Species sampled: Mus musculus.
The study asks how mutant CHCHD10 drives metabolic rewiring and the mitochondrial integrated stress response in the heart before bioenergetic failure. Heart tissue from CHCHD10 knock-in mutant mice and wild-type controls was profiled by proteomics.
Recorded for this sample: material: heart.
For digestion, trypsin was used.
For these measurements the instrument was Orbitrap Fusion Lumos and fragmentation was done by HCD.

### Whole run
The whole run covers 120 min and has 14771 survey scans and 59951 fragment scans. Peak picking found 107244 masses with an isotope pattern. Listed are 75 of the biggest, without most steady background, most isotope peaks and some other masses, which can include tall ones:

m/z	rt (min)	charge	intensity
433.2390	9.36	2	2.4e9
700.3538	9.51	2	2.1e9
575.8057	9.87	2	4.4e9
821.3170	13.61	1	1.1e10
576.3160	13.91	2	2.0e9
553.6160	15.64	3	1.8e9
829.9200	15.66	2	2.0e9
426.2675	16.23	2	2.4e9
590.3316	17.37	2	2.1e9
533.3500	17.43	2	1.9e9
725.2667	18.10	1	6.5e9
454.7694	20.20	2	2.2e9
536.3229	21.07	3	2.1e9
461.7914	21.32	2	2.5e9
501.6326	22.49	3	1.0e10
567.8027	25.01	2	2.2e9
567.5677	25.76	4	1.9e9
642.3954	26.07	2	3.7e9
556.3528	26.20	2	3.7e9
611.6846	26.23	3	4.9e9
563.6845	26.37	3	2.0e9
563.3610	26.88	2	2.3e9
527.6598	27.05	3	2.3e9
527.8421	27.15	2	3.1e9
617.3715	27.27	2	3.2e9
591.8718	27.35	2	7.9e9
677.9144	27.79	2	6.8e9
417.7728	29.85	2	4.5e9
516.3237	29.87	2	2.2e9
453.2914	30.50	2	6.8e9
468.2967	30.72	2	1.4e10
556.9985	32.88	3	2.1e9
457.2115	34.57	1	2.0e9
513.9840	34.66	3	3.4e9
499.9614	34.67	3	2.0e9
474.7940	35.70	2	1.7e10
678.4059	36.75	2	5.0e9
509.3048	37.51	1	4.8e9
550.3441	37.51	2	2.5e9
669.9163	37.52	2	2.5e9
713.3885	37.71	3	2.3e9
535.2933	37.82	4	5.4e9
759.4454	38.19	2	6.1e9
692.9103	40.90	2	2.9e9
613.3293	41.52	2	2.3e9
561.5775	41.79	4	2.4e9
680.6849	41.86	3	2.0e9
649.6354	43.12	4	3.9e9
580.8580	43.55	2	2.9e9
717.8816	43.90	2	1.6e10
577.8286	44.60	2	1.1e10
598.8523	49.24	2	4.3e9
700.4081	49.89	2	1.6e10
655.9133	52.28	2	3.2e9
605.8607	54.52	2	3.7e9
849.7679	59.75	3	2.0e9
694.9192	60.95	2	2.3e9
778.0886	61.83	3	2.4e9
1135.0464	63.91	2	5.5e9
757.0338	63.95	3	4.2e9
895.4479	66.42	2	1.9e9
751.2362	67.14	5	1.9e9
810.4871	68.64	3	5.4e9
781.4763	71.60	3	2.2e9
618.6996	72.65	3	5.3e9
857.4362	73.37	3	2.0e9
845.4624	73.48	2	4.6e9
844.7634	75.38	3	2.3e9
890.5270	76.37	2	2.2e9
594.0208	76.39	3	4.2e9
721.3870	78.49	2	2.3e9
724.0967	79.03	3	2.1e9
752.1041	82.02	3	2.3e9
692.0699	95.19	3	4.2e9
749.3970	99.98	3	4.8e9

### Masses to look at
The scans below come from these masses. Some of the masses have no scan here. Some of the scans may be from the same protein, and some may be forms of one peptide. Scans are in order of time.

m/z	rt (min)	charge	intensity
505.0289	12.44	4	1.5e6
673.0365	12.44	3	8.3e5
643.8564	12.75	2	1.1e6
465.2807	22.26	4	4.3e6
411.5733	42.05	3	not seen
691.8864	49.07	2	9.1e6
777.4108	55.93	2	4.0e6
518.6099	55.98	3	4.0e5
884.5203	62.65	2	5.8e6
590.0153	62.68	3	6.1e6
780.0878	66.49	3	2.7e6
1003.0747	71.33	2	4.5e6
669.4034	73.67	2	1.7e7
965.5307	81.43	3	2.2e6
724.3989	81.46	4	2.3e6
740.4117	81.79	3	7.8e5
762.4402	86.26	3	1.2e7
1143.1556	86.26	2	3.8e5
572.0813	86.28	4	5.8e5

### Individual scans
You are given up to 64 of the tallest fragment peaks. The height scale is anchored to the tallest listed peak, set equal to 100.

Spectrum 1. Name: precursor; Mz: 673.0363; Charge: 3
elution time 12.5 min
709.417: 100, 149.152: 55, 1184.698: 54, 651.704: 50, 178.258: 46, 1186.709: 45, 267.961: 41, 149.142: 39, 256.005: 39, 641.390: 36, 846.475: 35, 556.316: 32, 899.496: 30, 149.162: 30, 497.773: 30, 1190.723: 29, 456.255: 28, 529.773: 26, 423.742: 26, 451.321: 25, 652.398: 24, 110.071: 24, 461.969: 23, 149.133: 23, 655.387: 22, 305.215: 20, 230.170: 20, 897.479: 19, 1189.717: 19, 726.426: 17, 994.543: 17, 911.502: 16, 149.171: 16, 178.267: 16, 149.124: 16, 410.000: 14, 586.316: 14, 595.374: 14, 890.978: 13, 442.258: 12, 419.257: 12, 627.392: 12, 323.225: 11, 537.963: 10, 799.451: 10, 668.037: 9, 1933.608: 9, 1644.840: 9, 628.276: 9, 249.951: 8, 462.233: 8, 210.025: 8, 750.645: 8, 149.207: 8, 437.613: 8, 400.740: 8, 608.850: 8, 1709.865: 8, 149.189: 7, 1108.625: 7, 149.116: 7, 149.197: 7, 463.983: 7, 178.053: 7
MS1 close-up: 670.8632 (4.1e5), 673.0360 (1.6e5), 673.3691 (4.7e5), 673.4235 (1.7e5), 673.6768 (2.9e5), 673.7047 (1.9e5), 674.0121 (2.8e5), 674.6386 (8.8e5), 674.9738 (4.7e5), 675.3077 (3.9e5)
Best hit: [+304.2071]-NHVAGQM[+15.9949]LHGGGSK[+304.2071] (99%)
Protein: Carnitine O-acetyltransferase (Crat, P47934)
Ion assignments:
- 451.321: y1
- 595.374: y3
- 652.398: y4
- 709.417: y5
- 846.475: y6
- 423.742: y6++
- 419.257: b1
- 556.316: b2
- 655.387: b3
- 726.426: b4
- 911.502: b6
- 456.255: b6++
- 529.773: b7++
- 586.316: b8++
- 994.543: b7-CH4SO
- 627.392: a3
- 651.704: p-CH4SO+++
- 110.071: immonium H
- 305.215: intact tag

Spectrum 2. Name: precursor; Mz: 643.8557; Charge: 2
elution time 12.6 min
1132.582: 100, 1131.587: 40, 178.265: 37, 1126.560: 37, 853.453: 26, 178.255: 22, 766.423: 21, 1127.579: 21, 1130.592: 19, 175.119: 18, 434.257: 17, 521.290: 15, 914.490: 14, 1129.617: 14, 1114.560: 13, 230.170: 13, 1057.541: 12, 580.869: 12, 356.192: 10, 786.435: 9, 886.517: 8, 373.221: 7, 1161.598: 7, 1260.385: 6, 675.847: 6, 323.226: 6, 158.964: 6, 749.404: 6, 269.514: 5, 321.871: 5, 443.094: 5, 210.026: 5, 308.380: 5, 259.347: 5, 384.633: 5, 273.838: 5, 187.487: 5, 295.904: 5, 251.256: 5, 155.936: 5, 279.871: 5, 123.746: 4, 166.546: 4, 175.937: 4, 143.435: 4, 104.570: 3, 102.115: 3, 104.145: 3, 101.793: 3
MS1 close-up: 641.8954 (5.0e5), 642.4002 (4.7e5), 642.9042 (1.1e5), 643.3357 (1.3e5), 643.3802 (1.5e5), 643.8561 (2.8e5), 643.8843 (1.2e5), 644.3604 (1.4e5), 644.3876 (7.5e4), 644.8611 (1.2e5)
Best hit: [+304.2071]-ESPPAQPTR (99%)
Protein: Mitochondrial potassium channel ATP-binding subunit (Abcb8, Q9CXJ4)
Ion assignments:
- 175.119: y1
- 373.221: y3
- 766.423: y7
- 853.453: y8
- 434.257: b1
- 521.290: b2
- 786.435: b5
- 914.490: b6
- 356.192: y3-NH3
- 749.404: y7-NH3

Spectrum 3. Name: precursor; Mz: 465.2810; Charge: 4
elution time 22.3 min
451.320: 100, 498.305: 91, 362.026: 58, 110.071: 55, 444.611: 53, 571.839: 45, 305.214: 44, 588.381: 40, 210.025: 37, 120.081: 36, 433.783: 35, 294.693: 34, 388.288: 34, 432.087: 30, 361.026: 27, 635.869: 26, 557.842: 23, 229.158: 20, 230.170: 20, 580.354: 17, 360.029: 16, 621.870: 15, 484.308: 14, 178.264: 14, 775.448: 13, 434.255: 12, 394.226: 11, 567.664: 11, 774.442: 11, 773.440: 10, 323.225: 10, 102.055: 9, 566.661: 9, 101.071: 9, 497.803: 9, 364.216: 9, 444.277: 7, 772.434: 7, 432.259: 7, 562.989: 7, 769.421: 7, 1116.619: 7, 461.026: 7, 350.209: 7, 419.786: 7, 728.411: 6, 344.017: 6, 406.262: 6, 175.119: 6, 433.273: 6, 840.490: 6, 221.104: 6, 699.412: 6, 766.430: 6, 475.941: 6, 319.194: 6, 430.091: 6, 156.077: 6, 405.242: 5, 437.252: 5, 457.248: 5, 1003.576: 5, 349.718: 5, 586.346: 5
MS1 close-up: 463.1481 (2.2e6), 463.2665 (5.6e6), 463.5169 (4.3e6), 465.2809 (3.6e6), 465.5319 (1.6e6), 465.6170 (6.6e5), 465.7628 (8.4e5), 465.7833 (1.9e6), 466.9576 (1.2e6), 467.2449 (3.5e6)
Best hit: [+304.2071]-EK[+304.2071]EFQHK[+304.2071] (99%)
Protein: Leucine-rich repeat-containing protein 39 (Lrrc39, Q8BGI7)
Ion assignments:
- 451.320: y1
- 588.381: y2
- 294.693: y2++
- 432.259: y4++
- 434.255: b1
- 433.783: b2++
- 498.305: b3++
- 571.839: b4++
- 635.869: b5++
- 699.412: y3-NH3
- 350.209: y3-NH3++
- 406.262: a1
- 461.026: p-NH3++++
- 101.071: immonium Q
- 102.055: immonium E
- 110.071: immonium H
- 120.081: immonium F
- 305.214: intact tag

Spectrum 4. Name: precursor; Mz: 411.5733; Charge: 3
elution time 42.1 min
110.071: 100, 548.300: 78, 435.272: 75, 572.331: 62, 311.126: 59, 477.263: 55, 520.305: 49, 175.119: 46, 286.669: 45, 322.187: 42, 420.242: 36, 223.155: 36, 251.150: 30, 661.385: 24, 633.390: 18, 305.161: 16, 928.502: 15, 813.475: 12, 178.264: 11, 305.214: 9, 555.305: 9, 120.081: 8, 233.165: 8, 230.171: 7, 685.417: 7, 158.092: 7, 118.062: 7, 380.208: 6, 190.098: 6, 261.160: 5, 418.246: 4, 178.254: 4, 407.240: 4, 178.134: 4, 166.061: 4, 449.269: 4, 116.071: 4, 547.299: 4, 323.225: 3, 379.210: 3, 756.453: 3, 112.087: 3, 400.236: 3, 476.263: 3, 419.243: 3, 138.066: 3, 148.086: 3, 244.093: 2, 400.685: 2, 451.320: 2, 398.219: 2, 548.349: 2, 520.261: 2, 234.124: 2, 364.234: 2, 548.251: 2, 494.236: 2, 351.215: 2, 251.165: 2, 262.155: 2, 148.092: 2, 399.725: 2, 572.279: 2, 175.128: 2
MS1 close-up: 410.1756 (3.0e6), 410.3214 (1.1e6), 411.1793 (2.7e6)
Best hit: [+304.2071]-GGELPGSRR (40%)
Protein: PHD finger protein 24 (Phf24, Q80TL4), if the peptide is right
Ion assignments:
- 175.119: y1
- 418.246: y3
- 572.331: y5
- 286.669: y5++
- 685.417: y6
- 548.300: b3
- 661.385: b4
- 158.092: y1-NH3
- 400.236: y3-H2O
- 555.305: y5-NH3
- 520.305: a3
- 633.390: a4
- 112.087: immonium R-NH3
- 305.214: intact tag

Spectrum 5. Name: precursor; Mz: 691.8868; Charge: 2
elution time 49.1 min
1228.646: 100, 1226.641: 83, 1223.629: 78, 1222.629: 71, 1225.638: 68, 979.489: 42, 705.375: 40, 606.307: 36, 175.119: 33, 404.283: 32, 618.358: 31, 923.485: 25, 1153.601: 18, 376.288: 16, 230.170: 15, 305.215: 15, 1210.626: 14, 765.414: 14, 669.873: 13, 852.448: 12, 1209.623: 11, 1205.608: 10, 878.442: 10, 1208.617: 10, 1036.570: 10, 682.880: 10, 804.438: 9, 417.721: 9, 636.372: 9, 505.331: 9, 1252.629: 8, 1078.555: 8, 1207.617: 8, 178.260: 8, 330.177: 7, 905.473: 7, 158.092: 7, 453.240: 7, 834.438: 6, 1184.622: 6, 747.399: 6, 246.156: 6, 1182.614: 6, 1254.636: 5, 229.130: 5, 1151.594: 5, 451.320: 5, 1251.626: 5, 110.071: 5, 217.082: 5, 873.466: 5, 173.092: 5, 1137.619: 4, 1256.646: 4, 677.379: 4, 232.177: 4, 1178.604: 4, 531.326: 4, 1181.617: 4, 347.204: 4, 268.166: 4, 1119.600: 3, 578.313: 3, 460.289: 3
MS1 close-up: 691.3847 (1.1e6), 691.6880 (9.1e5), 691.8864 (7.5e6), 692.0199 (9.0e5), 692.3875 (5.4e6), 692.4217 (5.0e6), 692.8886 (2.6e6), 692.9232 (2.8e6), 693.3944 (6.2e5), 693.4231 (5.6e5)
Best hit: [+304.2071]-VTMESALTAR (99%)
Protein: Unconventional myosin-Ic (Myo1c, Q9WTI7)
Ion assignments:
- 175.119: y1
- 246.156: y2
- 347.204: y3
- 460.289: y4
- 531.326: y5
- 618.358: y6
- 747.399: y7
- 878.442: y8
- 979.489: y9
- 404.283: b1
- 505.331: b2
- 636.372: b3
- 765.414: b4
- 852.448: b5
- 923.485: b6
- 1036.570: b7
- 1137.619: b8
- 158.092: y1-NH3
- 229.130: y2-NH3
- 330.177: y3-NH3
- 834.438: b5-H2O
- 905.473: b6-H2O
- 1119.600: b8-H2O
- 376.288: a1
- 682.880: p-H2O++
- 305.215: intact tag

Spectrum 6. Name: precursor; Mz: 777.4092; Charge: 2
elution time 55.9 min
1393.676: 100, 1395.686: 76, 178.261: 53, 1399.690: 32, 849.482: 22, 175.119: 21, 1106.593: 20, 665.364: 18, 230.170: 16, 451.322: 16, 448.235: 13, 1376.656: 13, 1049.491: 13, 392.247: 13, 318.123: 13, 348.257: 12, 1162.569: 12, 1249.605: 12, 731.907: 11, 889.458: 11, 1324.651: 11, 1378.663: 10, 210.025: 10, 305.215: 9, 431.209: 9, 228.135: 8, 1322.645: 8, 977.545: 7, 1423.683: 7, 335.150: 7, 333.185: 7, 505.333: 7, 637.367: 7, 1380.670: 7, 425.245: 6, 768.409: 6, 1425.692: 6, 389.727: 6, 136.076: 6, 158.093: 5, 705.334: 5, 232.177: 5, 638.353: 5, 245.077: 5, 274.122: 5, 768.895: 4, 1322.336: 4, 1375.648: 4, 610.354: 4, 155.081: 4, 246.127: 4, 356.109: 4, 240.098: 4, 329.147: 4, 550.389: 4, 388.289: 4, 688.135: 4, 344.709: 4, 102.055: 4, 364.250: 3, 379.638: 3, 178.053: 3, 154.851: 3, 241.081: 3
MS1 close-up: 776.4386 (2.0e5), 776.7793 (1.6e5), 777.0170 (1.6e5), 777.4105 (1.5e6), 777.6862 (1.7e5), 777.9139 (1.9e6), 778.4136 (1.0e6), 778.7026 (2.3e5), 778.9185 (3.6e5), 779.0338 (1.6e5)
Best hit: [+304.2071]-SLC[+57.0215]LAQEIC[+57.0215]R (99%)
Protein: Malonate--CoA ligase ACSF3, mitochondrial (Acsf3, Q3URE1)
Ion assignments:
- 175.119: y1
- 335.150: y2
- 448.235: y3
- 705.334: y5
- 889.458: y7
- 1049.491: y8
- 1162.569: y9
- 392.247: b1
- 505.333: b2
- 665.364: b3
- 849.482: b5
- 977.545: b6
- 1106.593: b7
- 158.093: y1-NH3
- 318.123: y2-NH3
- 431.209: y3-NH3
- 364.250: a1
- 637.367: a3
- 768.409: p-H2O++
- 768.895: p-NH3++
- 329.147: int(AQE)
- 102.055: immonium E
- 305.215: intact tag

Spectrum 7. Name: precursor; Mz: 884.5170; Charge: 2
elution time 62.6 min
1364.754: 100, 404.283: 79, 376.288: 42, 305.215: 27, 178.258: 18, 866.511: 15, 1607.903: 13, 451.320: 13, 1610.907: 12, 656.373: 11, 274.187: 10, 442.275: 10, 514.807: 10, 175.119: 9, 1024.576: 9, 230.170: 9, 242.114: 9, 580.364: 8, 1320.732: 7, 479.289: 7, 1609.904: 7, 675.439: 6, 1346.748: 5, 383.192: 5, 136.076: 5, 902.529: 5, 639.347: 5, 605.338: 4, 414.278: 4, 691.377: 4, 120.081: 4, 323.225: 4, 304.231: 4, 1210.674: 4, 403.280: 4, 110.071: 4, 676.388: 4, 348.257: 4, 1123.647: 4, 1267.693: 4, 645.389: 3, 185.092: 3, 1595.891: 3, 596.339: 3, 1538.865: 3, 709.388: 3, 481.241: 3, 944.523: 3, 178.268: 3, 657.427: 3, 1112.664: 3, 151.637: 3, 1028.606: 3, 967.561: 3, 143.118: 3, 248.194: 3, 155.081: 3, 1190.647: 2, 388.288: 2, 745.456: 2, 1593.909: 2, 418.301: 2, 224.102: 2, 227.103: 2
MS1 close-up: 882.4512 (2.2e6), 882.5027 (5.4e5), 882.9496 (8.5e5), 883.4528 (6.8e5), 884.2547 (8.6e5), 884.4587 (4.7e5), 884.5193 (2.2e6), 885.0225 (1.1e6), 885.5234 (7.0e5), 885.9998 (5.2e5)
Best hit: [+304.2071]-VPGSVGTPLPGVEVR (99%)
Protein: Malonate--CoA ligase ACSF3, mitochondrial (Acsf3, Q3URE1)
Ion assignments:
- 175.119: y1
- 274.187: y2
- 656.373: y6
- 866.511: y8
- 967.561: y9
- 1024.576: y10
- 1123.647: y11
- 1210.674: y12
- 1267.693: y13
- 1364.754: y14
- 404.283: b1
- 645.389: b4
- 902.529: b7
- 1112.664: b9
- 1593.909: b14
- 639.347: y6-NH3
- 1346.748: y14-H2O
- 376.288: a1
- 155.081: int(PG)
- 224.102: int(PGS-H2O)
- 242.114: int(PGS)
- 383.192: int(PGVE)
- 305.215: intact tag

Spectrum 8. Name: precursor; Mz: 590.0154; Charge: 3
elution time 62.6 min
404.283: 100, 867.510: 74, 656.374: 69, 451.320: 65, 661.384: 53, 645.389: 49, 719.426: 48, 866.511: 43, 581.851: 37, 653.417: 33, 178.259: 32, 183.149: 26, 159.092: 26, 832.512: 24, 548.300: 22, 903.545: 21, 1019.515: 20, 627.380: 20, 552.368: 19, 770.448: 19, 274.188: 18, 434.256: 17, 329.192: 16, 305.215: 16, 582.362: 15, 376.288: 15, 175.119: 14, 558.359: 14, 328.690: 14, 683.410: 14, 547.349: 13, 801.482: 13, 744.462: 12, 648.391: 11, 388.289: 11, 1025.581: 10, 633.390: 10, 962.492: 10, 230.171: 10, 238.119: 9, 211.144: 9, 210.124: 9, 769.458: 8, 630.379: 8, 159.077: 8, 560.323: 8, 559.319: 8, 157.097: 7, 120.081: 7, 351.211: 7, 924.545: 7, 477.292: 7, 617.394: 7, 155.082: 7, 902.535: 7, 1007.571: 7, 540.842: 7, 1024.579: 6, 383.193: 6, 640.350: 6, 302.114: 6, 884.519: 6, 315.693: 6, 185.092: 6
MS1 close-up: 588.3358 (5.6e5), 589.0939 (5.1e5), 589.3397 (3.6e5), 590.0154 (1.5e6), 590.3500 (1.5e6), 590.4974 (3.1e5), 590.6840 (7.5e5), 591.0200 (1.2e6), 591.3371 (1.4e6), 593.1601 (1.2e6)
The same neutral mass as scan 7, in a different charge state and at about the same time. Shared peaks include that scan's b1, b4, b7, y1, y2, y6, y8 and y10.
Best hit: [+304.2071]-VPGSVGTPLPGVEVR (99%)
Protein: Malonate--CoA ligase ACSF3, mitochondrial (Acsf3, Q3URE1)
Ion assignments:
- 175.119: y1
- 274.188: y2
- 559.319: y5
- 656.374: y6
- 328.690: y6++
- 769.458: y7
- 866.511: y8
- 1024.579: y10
- 404.283: b1
- 558.359: b3
- 645.389: b4
- 744.462: b5
- 801.482: b6
- 902.535: b7
- 627.380: b4-H2O
- 884.519: b7-H2O
- 376.288: a1
- 617.394: a4
- 383.193: int(PGVE)
- 305.215: intact tag

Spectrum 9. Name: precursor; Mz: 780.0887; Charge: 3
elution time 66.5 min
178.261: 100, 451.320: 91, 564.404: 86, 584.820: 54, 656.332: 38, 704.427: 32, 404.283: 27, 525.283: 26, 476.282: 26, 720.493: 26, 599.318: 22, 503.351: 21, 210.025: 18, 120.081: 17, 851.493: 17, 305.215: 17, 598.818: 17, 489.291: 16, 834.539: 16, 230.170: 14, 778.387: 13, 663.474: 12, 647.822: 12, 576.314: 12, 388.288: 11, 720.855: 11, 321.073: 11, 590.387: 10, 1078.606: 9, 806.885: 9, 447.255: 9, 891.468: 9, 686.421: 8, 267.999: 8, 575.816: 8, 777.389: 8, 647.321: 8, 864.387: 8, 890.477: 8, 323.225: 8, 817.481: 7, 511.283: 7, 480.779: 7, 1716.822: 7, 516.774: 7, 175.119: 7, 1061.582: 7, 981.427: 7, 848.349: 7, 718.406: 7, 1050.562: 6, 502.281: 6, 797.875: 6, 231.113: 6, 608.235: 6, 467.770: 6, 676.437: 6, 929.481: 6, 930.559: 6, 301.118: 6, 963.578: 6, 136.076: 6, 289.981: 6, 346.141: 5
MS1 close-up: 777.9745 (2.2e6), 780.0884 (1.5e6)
Best hit: [+304.2071]-VVSNFM[+15.9949]DFDENGVLK[+304.2071] (90%)
Protein: Cytosolic 5'-nucleotidase 3A (Nt5c3a, Q9D020)
Ion assignments:
- 451.320: y1
- 564.404: y2
- 663.474: y3
- 720.493: y4
- 834.539: y5
- 963.578: y6
- 1078.606: y7
- 404.283: b1
- 503.351: b2
- 590.387: b3
- 704.427: b4
- 851.493: b5
- 1061.582: y7-NH3
- 686.421: b4-H2O
- 120.081: immonium F
- 305.215: intact tag

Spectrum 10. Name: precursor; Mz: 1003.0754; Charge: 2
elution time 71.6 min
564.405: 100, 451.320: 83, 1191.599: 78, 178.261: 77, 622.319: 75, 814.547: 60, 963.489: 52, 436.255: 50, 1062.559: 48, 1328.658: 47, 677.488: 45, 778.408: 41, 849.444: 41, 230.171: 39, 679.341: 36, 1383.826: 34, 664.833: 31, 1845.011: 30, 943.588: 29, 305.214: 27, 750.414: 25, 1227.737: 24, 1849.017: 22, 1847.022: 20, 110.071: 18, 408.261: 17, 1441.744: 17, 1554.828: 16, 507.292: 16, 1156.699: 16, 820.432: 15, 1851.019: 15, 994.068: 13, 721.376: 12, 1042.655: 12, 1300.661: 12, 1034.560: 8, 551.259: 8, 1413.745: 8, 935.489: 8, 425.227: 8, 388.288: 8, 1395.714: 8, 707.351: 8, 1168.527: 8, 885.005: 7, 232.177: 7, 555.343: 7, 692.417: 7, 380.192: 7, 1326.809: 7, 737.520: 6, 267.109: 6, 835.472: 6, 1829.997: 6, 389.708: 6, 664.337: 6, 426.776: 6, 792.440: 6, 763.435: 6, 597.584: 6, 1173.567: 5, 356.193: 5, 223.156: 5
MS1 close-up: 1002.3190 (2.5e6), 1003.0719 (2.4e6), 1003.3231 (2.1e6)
Best hit: [+304.2071]-MADGVANVEHILK[+304.2071] (99%)
Protein: Cytosolic 5'-nucleotidase 3A (Nt5c3a, Q9D020)
Ion assignments:
- 451.320: y1
- 564.405: y2
- 677.488: y3
- 814.547: y4
- 943.588: y5
- 1042.655: y6
- 1156.699: y7
- 1227.737: y8
- 1326.809: y9
- 1383.826: y10
- 692.417: y10++
- 436.255: b1
- 507.292: b2
- 622.319: b3
- 679.341: b4
- 778.408: b5
- 849.444: b6
- 963.489: b7
- 1062.559: b8
- 1191.599: b9
- 1328.658: b10
- 664.833: b10++
- 1441.744: b11
- 721.376: b11++
- 1554.828: b12
- 408.261: a1
- 750.414: a5
- 935.489: a7
- 1034.560: a8
- 1300.661: a10
- 1413.745: a11
- 994.068: p-H2O++
- 267.109: int(EH)
- 380.192: int(EHI)
- 110.071: immonium H
- 305.214: intact tag

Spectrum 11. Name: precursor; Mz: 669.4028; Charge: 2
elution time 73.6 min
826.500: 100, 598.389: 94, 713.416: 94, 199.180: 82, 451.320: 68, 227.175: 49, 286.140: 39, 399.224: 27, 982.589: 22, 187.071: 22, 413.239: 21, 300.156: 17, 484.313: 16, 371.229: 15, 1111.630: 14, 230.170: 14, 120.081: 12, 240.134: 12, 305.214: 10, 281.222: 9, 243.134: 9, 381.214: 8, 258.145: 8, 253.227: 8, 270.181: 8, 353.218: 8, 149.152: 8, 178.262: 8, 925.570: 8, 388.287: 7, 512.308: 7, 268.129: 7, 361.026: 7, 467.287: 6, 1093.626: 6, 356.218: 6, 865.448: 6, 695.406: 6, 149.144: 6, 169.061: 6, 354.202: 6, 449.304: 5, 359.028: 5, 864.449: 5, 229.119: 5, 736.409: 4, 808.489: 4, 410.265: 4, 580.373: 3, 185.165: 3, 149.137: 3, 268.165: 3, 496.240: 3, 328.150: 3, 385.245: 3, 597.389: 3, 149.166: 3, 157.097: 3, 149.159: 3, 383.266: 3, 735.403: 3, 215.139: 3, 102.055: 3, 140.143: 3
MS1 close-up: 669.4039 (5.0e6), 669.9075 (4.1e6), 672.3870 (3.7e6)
Best hit: LIEGVLDFK[+304.2071] (99%)
Protein: Carnitine O-acetyltransferase (Crat, P47934)
Ion assignments:
- 451.320: y1
- 598.389: y2
- 713.416: y3
- 826.500: y4
- 925.570: y5
- 982.589: y6
- 1111.630: y7
- 227.175: b2
- 356.218: b3
- 413.239: b4
- 512.308: b5
- 695.406: y3-H2O
- 808.489: y4-H2O
- 1093.626: y7-H2O
- 199.180: a2
- 385.245: a4
- 484.313: a5
- 157.097: int(GV)
- 169.061: int(EG-H2O)
- 187.071: int(EG)
- 215.139: int(IE-CO)
- 229.119: int(LD)
- 243.134: int(IE)
- 268.129: int(EGV-H2O)
- 270.181: int(GVL)
- 286.140: int(EGV)
- 300.156: int(IEG)
- 399.224: int(IEGV)
- 102.055: immonium E
- 120.081: immonium F
- 305.214: intact tag

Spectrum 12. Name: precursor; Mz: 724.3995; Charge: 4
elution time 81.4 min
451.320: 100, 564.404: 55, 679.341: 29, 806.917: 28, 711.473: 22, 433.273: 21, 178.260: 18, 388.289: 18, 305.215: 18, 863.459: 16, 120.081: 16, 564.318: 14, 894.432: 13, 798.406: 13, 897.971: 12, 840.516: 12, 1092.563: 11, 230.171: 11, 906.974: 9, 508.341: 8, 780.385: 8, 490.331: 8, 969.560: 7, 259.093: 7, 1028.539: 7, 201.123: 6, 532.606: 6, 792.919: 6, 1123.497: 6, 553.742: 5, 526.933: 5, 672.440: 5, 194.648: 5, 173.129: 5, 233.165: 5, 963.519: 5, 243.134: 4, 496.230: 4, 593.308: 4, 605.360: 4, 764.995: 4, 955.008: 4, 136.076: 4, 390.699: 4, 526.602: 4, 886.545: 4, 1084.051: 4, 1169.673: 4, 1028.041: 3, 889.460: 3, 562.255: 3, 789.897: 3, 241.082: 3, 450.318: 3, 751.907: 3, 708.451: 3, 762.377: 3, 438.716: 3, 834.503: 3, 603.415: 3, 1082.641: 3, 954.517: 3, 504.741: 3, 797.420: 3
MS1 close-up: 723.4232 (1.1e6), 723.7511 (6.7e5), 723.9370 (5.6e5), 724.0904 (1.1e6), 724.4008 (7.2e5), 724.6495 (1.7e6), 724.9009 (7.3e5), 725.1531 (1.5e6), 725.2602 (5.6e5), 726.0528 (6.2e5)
Best hit: [+304.2071]-QMDTNNDGK[+304.2071]LSLEEFIK[+304.2071] (99%)
Protein: Hippocalcin-like protein 1 (Hpcal1, P62748)
Ion assignments:
- 451.320: y1
- 564.404: y2
- 711.473: y3
- 840.516: y4
- 969.560: y5
- 1082.641: y6
- 1169.673: y7
- 886.545: y10++
- 433.273: b1
- 564.318: b2
- 679.341: b3
- 780.385: b4
- 894.432: b5
- 1123.497: b7
- 806.917: b9++
- 863.459: b10++
- 906.974: b11++
- 963.519: b12++
- 1028.041: b13++
- 1092.563: b14++
- 762.377: b4-H2O
- 798.406: b9-NH3++
- 897.971: b11-H2O++
- 954.517: b12-H2O++
- 955.008: b12-NH3++
- 1084.051: b14-NH3++
- 173.129: int(LS-CO)
- 201.123: int(LS)
- 241.082: int(EE-H2O)
- 243.134: int(LE)
- 259.093: int(EE)
- 490.331: int(GK[+304.2071])
- 603.415: int(GK[+304.2071]L)
- 605.360: int(DGK[+304.2071])
- 120.081: immonium F
- 305.215: intact tag
- 1028.539: b13++ iso1

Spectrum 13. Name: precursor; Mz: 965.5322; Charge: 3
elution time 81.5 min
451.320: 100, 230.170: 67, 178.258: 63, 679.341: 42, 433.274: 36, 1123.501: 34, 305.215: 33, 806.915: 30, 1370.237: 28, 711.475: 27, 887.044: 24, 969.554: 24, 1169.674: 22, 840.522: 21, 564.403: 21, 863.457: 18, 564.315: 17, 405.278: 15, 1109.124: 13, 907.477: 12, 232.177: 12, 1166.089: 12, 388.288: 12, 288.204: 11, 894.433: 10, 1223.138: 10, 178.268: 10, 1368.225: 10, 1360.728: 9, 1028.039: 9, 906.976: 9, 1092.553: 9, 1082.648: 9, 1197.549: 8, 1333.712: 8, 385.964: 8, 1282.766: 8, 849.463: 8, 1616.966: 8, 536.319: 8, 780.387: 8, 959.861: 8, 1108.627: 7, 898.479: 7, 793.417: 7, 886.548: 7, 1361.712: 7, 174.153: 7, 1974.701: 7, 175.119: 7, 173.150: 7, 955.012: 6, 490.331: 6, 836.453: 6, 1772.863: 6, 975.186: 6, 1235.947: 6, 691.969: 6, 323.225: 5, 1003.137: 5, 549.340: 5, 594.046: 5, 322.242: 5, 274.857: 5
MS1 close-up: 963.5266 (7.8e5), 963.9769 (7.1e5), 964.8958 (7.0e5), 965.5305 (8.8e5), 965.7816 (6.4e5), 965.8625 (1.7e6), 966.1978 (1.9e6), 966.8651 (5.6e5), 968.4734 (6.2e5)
Same neutral mass as scan 12, at another charge and at about the same time. Shared peaks include scan 12's y1, y2, y3, y4, y5, y6, y7 and y10++.
Best hit: [+304.2071]-QMDTNNDGK[+304.2071]LSLEEFIK[+304.2071] (99%)
Protein: Hippocalcin-like protein 1 (Hpcal1, P62748)
Ion assignments:
- 451.320: y1
- 564.403: y2
- 711.475: y3
- 840.522: y4
- 969.554: y5
- 1082.648: y6
- 1169.674: y7
- 1282.766: y8
- 886.548: y10++
- 1108.627: y14++
- 433.274: b1
- 564.315: b2
- 679.341: b3
- 780.387: b4
- 894.433: b5
- 1123.501: b7
- 806.915: b9++
- 863.457: b10++
- 906.976: b11++
- 1028.039: b13++
- 1092.553: b14++
- 1166.089: b15++
- 1223.138: y16-NH3++
- 955.012: b12-NH3++
- 405.278: a1
- 536.319: a2
- 959.861: p-NH3+++
- 490.331: int(GK[+304.2071])
- 305.215: intact tag
- 907.477: b11++ iso1
- 1109.124: y14++ iso1

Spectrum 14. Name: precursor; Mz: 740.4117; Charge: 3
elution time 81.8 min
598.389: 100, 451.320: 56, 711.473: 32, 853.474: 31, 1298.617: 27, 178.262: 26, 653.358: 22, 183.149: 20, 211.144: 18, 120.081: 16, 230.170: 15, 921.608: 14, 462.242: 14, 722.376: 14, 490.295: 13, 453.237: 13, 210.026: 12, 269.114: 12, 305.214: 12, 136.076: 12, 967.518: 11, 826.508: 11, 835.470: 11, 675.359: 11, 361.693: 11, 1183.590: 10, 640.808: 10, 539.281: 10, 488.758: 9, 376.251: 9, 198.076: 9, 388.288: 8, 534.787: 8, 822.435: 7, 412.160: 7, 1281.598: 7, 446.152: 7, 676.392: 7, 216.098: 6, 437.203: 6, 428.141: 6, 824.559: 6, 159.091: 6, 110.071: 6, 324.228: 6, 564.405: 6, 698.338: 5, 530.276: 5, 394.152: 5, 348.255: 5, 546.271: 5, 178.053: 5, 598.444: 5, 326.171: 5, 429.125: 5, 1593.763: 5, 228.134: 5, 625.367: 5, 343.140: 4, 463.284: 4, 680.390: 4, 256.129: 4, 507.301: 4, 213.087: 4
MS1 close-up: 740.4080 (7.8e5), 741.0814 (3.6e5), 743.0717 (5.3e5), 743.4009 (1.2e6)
Best hit: [+304.2071]-ANYSLNTDDPLIFK[+304.2071] (99%)
Protein: Adenosine deaminase (Ada, P03958)
Ion assignments:
- 451.320: y1
- 598.389: y2
- 711.473: y3
- 824.559: y4
- 921.608: y5
- 376.251: b1
- 490.295: b2
- 653.358: b3
- 853.474: b5
- 967.518: b6
- 1183.590: b8
- 1298.617: b9
- 722.376: b4-H2O
- 835.470: b5-H2O
- 1281.598: b9-NH3
- 348.255: a1
- 625.367: a3
- 183.149: int(PL-CO)
- 211.144: int(PL)
- 213.087: int(DP)
- 216.098: int(NT)
- 228.134: int(LN)
- 324.228: int(PLI)
- 326.171: int(DPL)
- 446.152: int(NTDD)
- 120.081: immonium F
- 136.076: immonium Y
- 305.214: intact tag

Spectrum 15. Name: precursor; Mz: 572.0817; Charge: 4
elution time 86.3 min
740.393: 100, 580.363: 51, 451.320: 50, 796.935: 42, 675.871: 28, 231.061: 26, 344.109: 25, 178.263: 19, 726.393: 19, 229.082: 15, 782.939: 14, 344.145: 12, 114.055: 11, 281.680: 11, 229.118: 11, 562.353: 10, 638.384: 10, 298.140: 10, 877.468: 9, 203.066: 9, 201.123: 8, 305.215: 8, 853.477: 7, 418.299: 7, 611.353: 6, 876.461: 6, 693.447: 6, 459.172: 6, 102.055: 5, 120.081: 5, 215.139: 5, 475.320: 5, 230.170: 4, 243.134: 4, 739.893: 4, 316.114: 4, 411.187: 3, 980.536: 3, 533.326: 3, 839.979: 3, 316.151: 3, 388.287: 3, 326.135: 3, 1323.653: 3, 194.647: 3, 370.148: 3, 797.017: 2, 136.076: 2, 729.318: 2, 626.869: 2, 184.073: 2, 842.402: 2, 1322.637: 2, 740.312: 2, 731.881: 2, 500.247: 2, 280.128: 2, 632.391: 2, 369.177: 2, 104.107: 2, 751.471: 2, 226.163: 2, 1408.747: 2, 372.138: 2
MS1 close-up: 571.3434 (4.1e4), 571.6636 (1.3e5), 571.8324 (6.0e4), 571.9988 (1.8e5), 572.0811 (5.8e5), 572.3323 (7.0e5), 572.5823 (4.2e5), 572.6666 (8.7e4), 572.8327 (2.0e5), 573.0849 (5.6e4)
Best hit: [+304.2071]-IGYLNDRVDELLEK[+304.2071] (99%)
Protein: Cytosolic 5'-nucleotidase 3A (Nt5c3a, Q9D020)
Ion assignments:
- 451.320: y1
- 226.163: y1++
- 580.363: y2
- 693.447: y3
- 418.299: b1
- 475.320: b2
- 638.384: b3
- 751.471: b4
- 980.536: b6
- 675.871: b9++
- 740.393: b10++
- 796.935: b11++
- 853.477: b12++
- 562.353: y2-H2O
- 281.680: y2-H2O++
- 731.881: b10-NH3++
- 215.139: int(EL-CO)
- 243.134: int(EL)
- 326.135: int(VDE-H2O)
- 344.145: int(VDE)
- 500.247: int(RVDE)
- 102.055: immonium E
- 136.076: immonium Y
- 305.215: intact tag

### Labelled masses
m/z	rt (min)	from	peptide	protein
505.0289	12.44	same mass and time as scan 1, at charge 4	[+304.2071]-NHVAGQM[+15.9949]LHGGGSK[+304.2071]	Crat
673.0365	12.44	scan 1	[+304.2071]-NHVAGQM[+15.9949]LHGGGSK[+304.2071]	Crat
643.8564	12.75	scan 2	[+304.2071]-ESPPAQPTR	Abcb8
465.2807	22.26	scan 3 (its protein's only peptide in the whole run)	[+304.2071]-EK[+304.2071]EFQHK[+304.2071]	Lrrc39 (rests on one peptide)
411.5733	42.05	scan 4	[+304.2071]-GGELPGSRR (only a guess)	Phf24, if the peptide is right
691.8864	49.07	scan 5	[+304.2071]-VTMESALTAR	Myo1c
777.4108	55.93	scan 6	[+304.2071]-SLC[+57.0215]LAQEIC[+57.0215]R	Acsf3
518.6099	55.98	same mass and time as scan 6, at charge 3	[+304.2071]-SLC[+57.0215]LAQEIC[+57.0215]R	Acsf3
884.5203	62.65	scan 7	[+304.2071]-VPGSVGTPLPGVEVR	Acsf3
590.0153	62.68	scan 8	[+304.2071]-VPGSVGTPLPGVEVR	Acsf3
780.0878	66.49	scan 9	[+304.2071]-VVSNFM[+15.9949]DFDENGVLK[+304.2071]	Nt5c3a
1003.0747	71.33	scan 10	[+304.2071]-MADGVANVEHILK[+304.2071]	Nt5c3a
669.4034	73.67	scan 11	LIEGVLDFK[+304.2071]	Crat
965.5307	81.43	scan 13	[+304.2071]-QMDTNNDGK[+304.2071]LSLEEFIK[+304.2071]	Hpcal1
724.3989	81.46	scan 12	[+304.2071]-QMDTNNDGK[+304.2071]LSLEEFIK[+304.2071]	Hpcal1
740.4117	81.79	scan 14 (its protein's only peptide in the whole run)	[+304.2071]-ANYSLNTDDPLIFK[+304.2071]	Ada (rests on one peptide)
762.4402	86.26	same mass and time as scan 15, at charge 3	[+304.2071]-IGYLNDRVDELLEK[+304.2071]	Nt5c3a
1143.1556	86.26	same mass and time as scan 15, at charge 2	[+304.2071]-IGYLNDRVDELLEK[+304.2071]	Nt5c3a
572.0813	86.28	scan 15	[+304.2071]-IGYLNDRVDELLEK[+304.2071]	Nt5c3a

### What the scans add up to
- Scans 1 and 11: 2 peptides of Carnitine O-acetyltransferase (Crat, P47934). These scans cover residues 142-150 and 302-315 of its 626 residues.
- Scans 6, 7 and 8: 2 peptides of Malonate--CoA ligase ACSF3, mitochondrial (Acsf3, Q3URE1). These scans cover residues 75-84 and 373-387 of its 583 residues.
- Scans 9, 10 and 15: 3 peptides of Cytosolic 5'-nucleotidase 3A (Nt5c3a, Q9D020). These scans cover residues 221-235 and 279-305 of its 331 residues.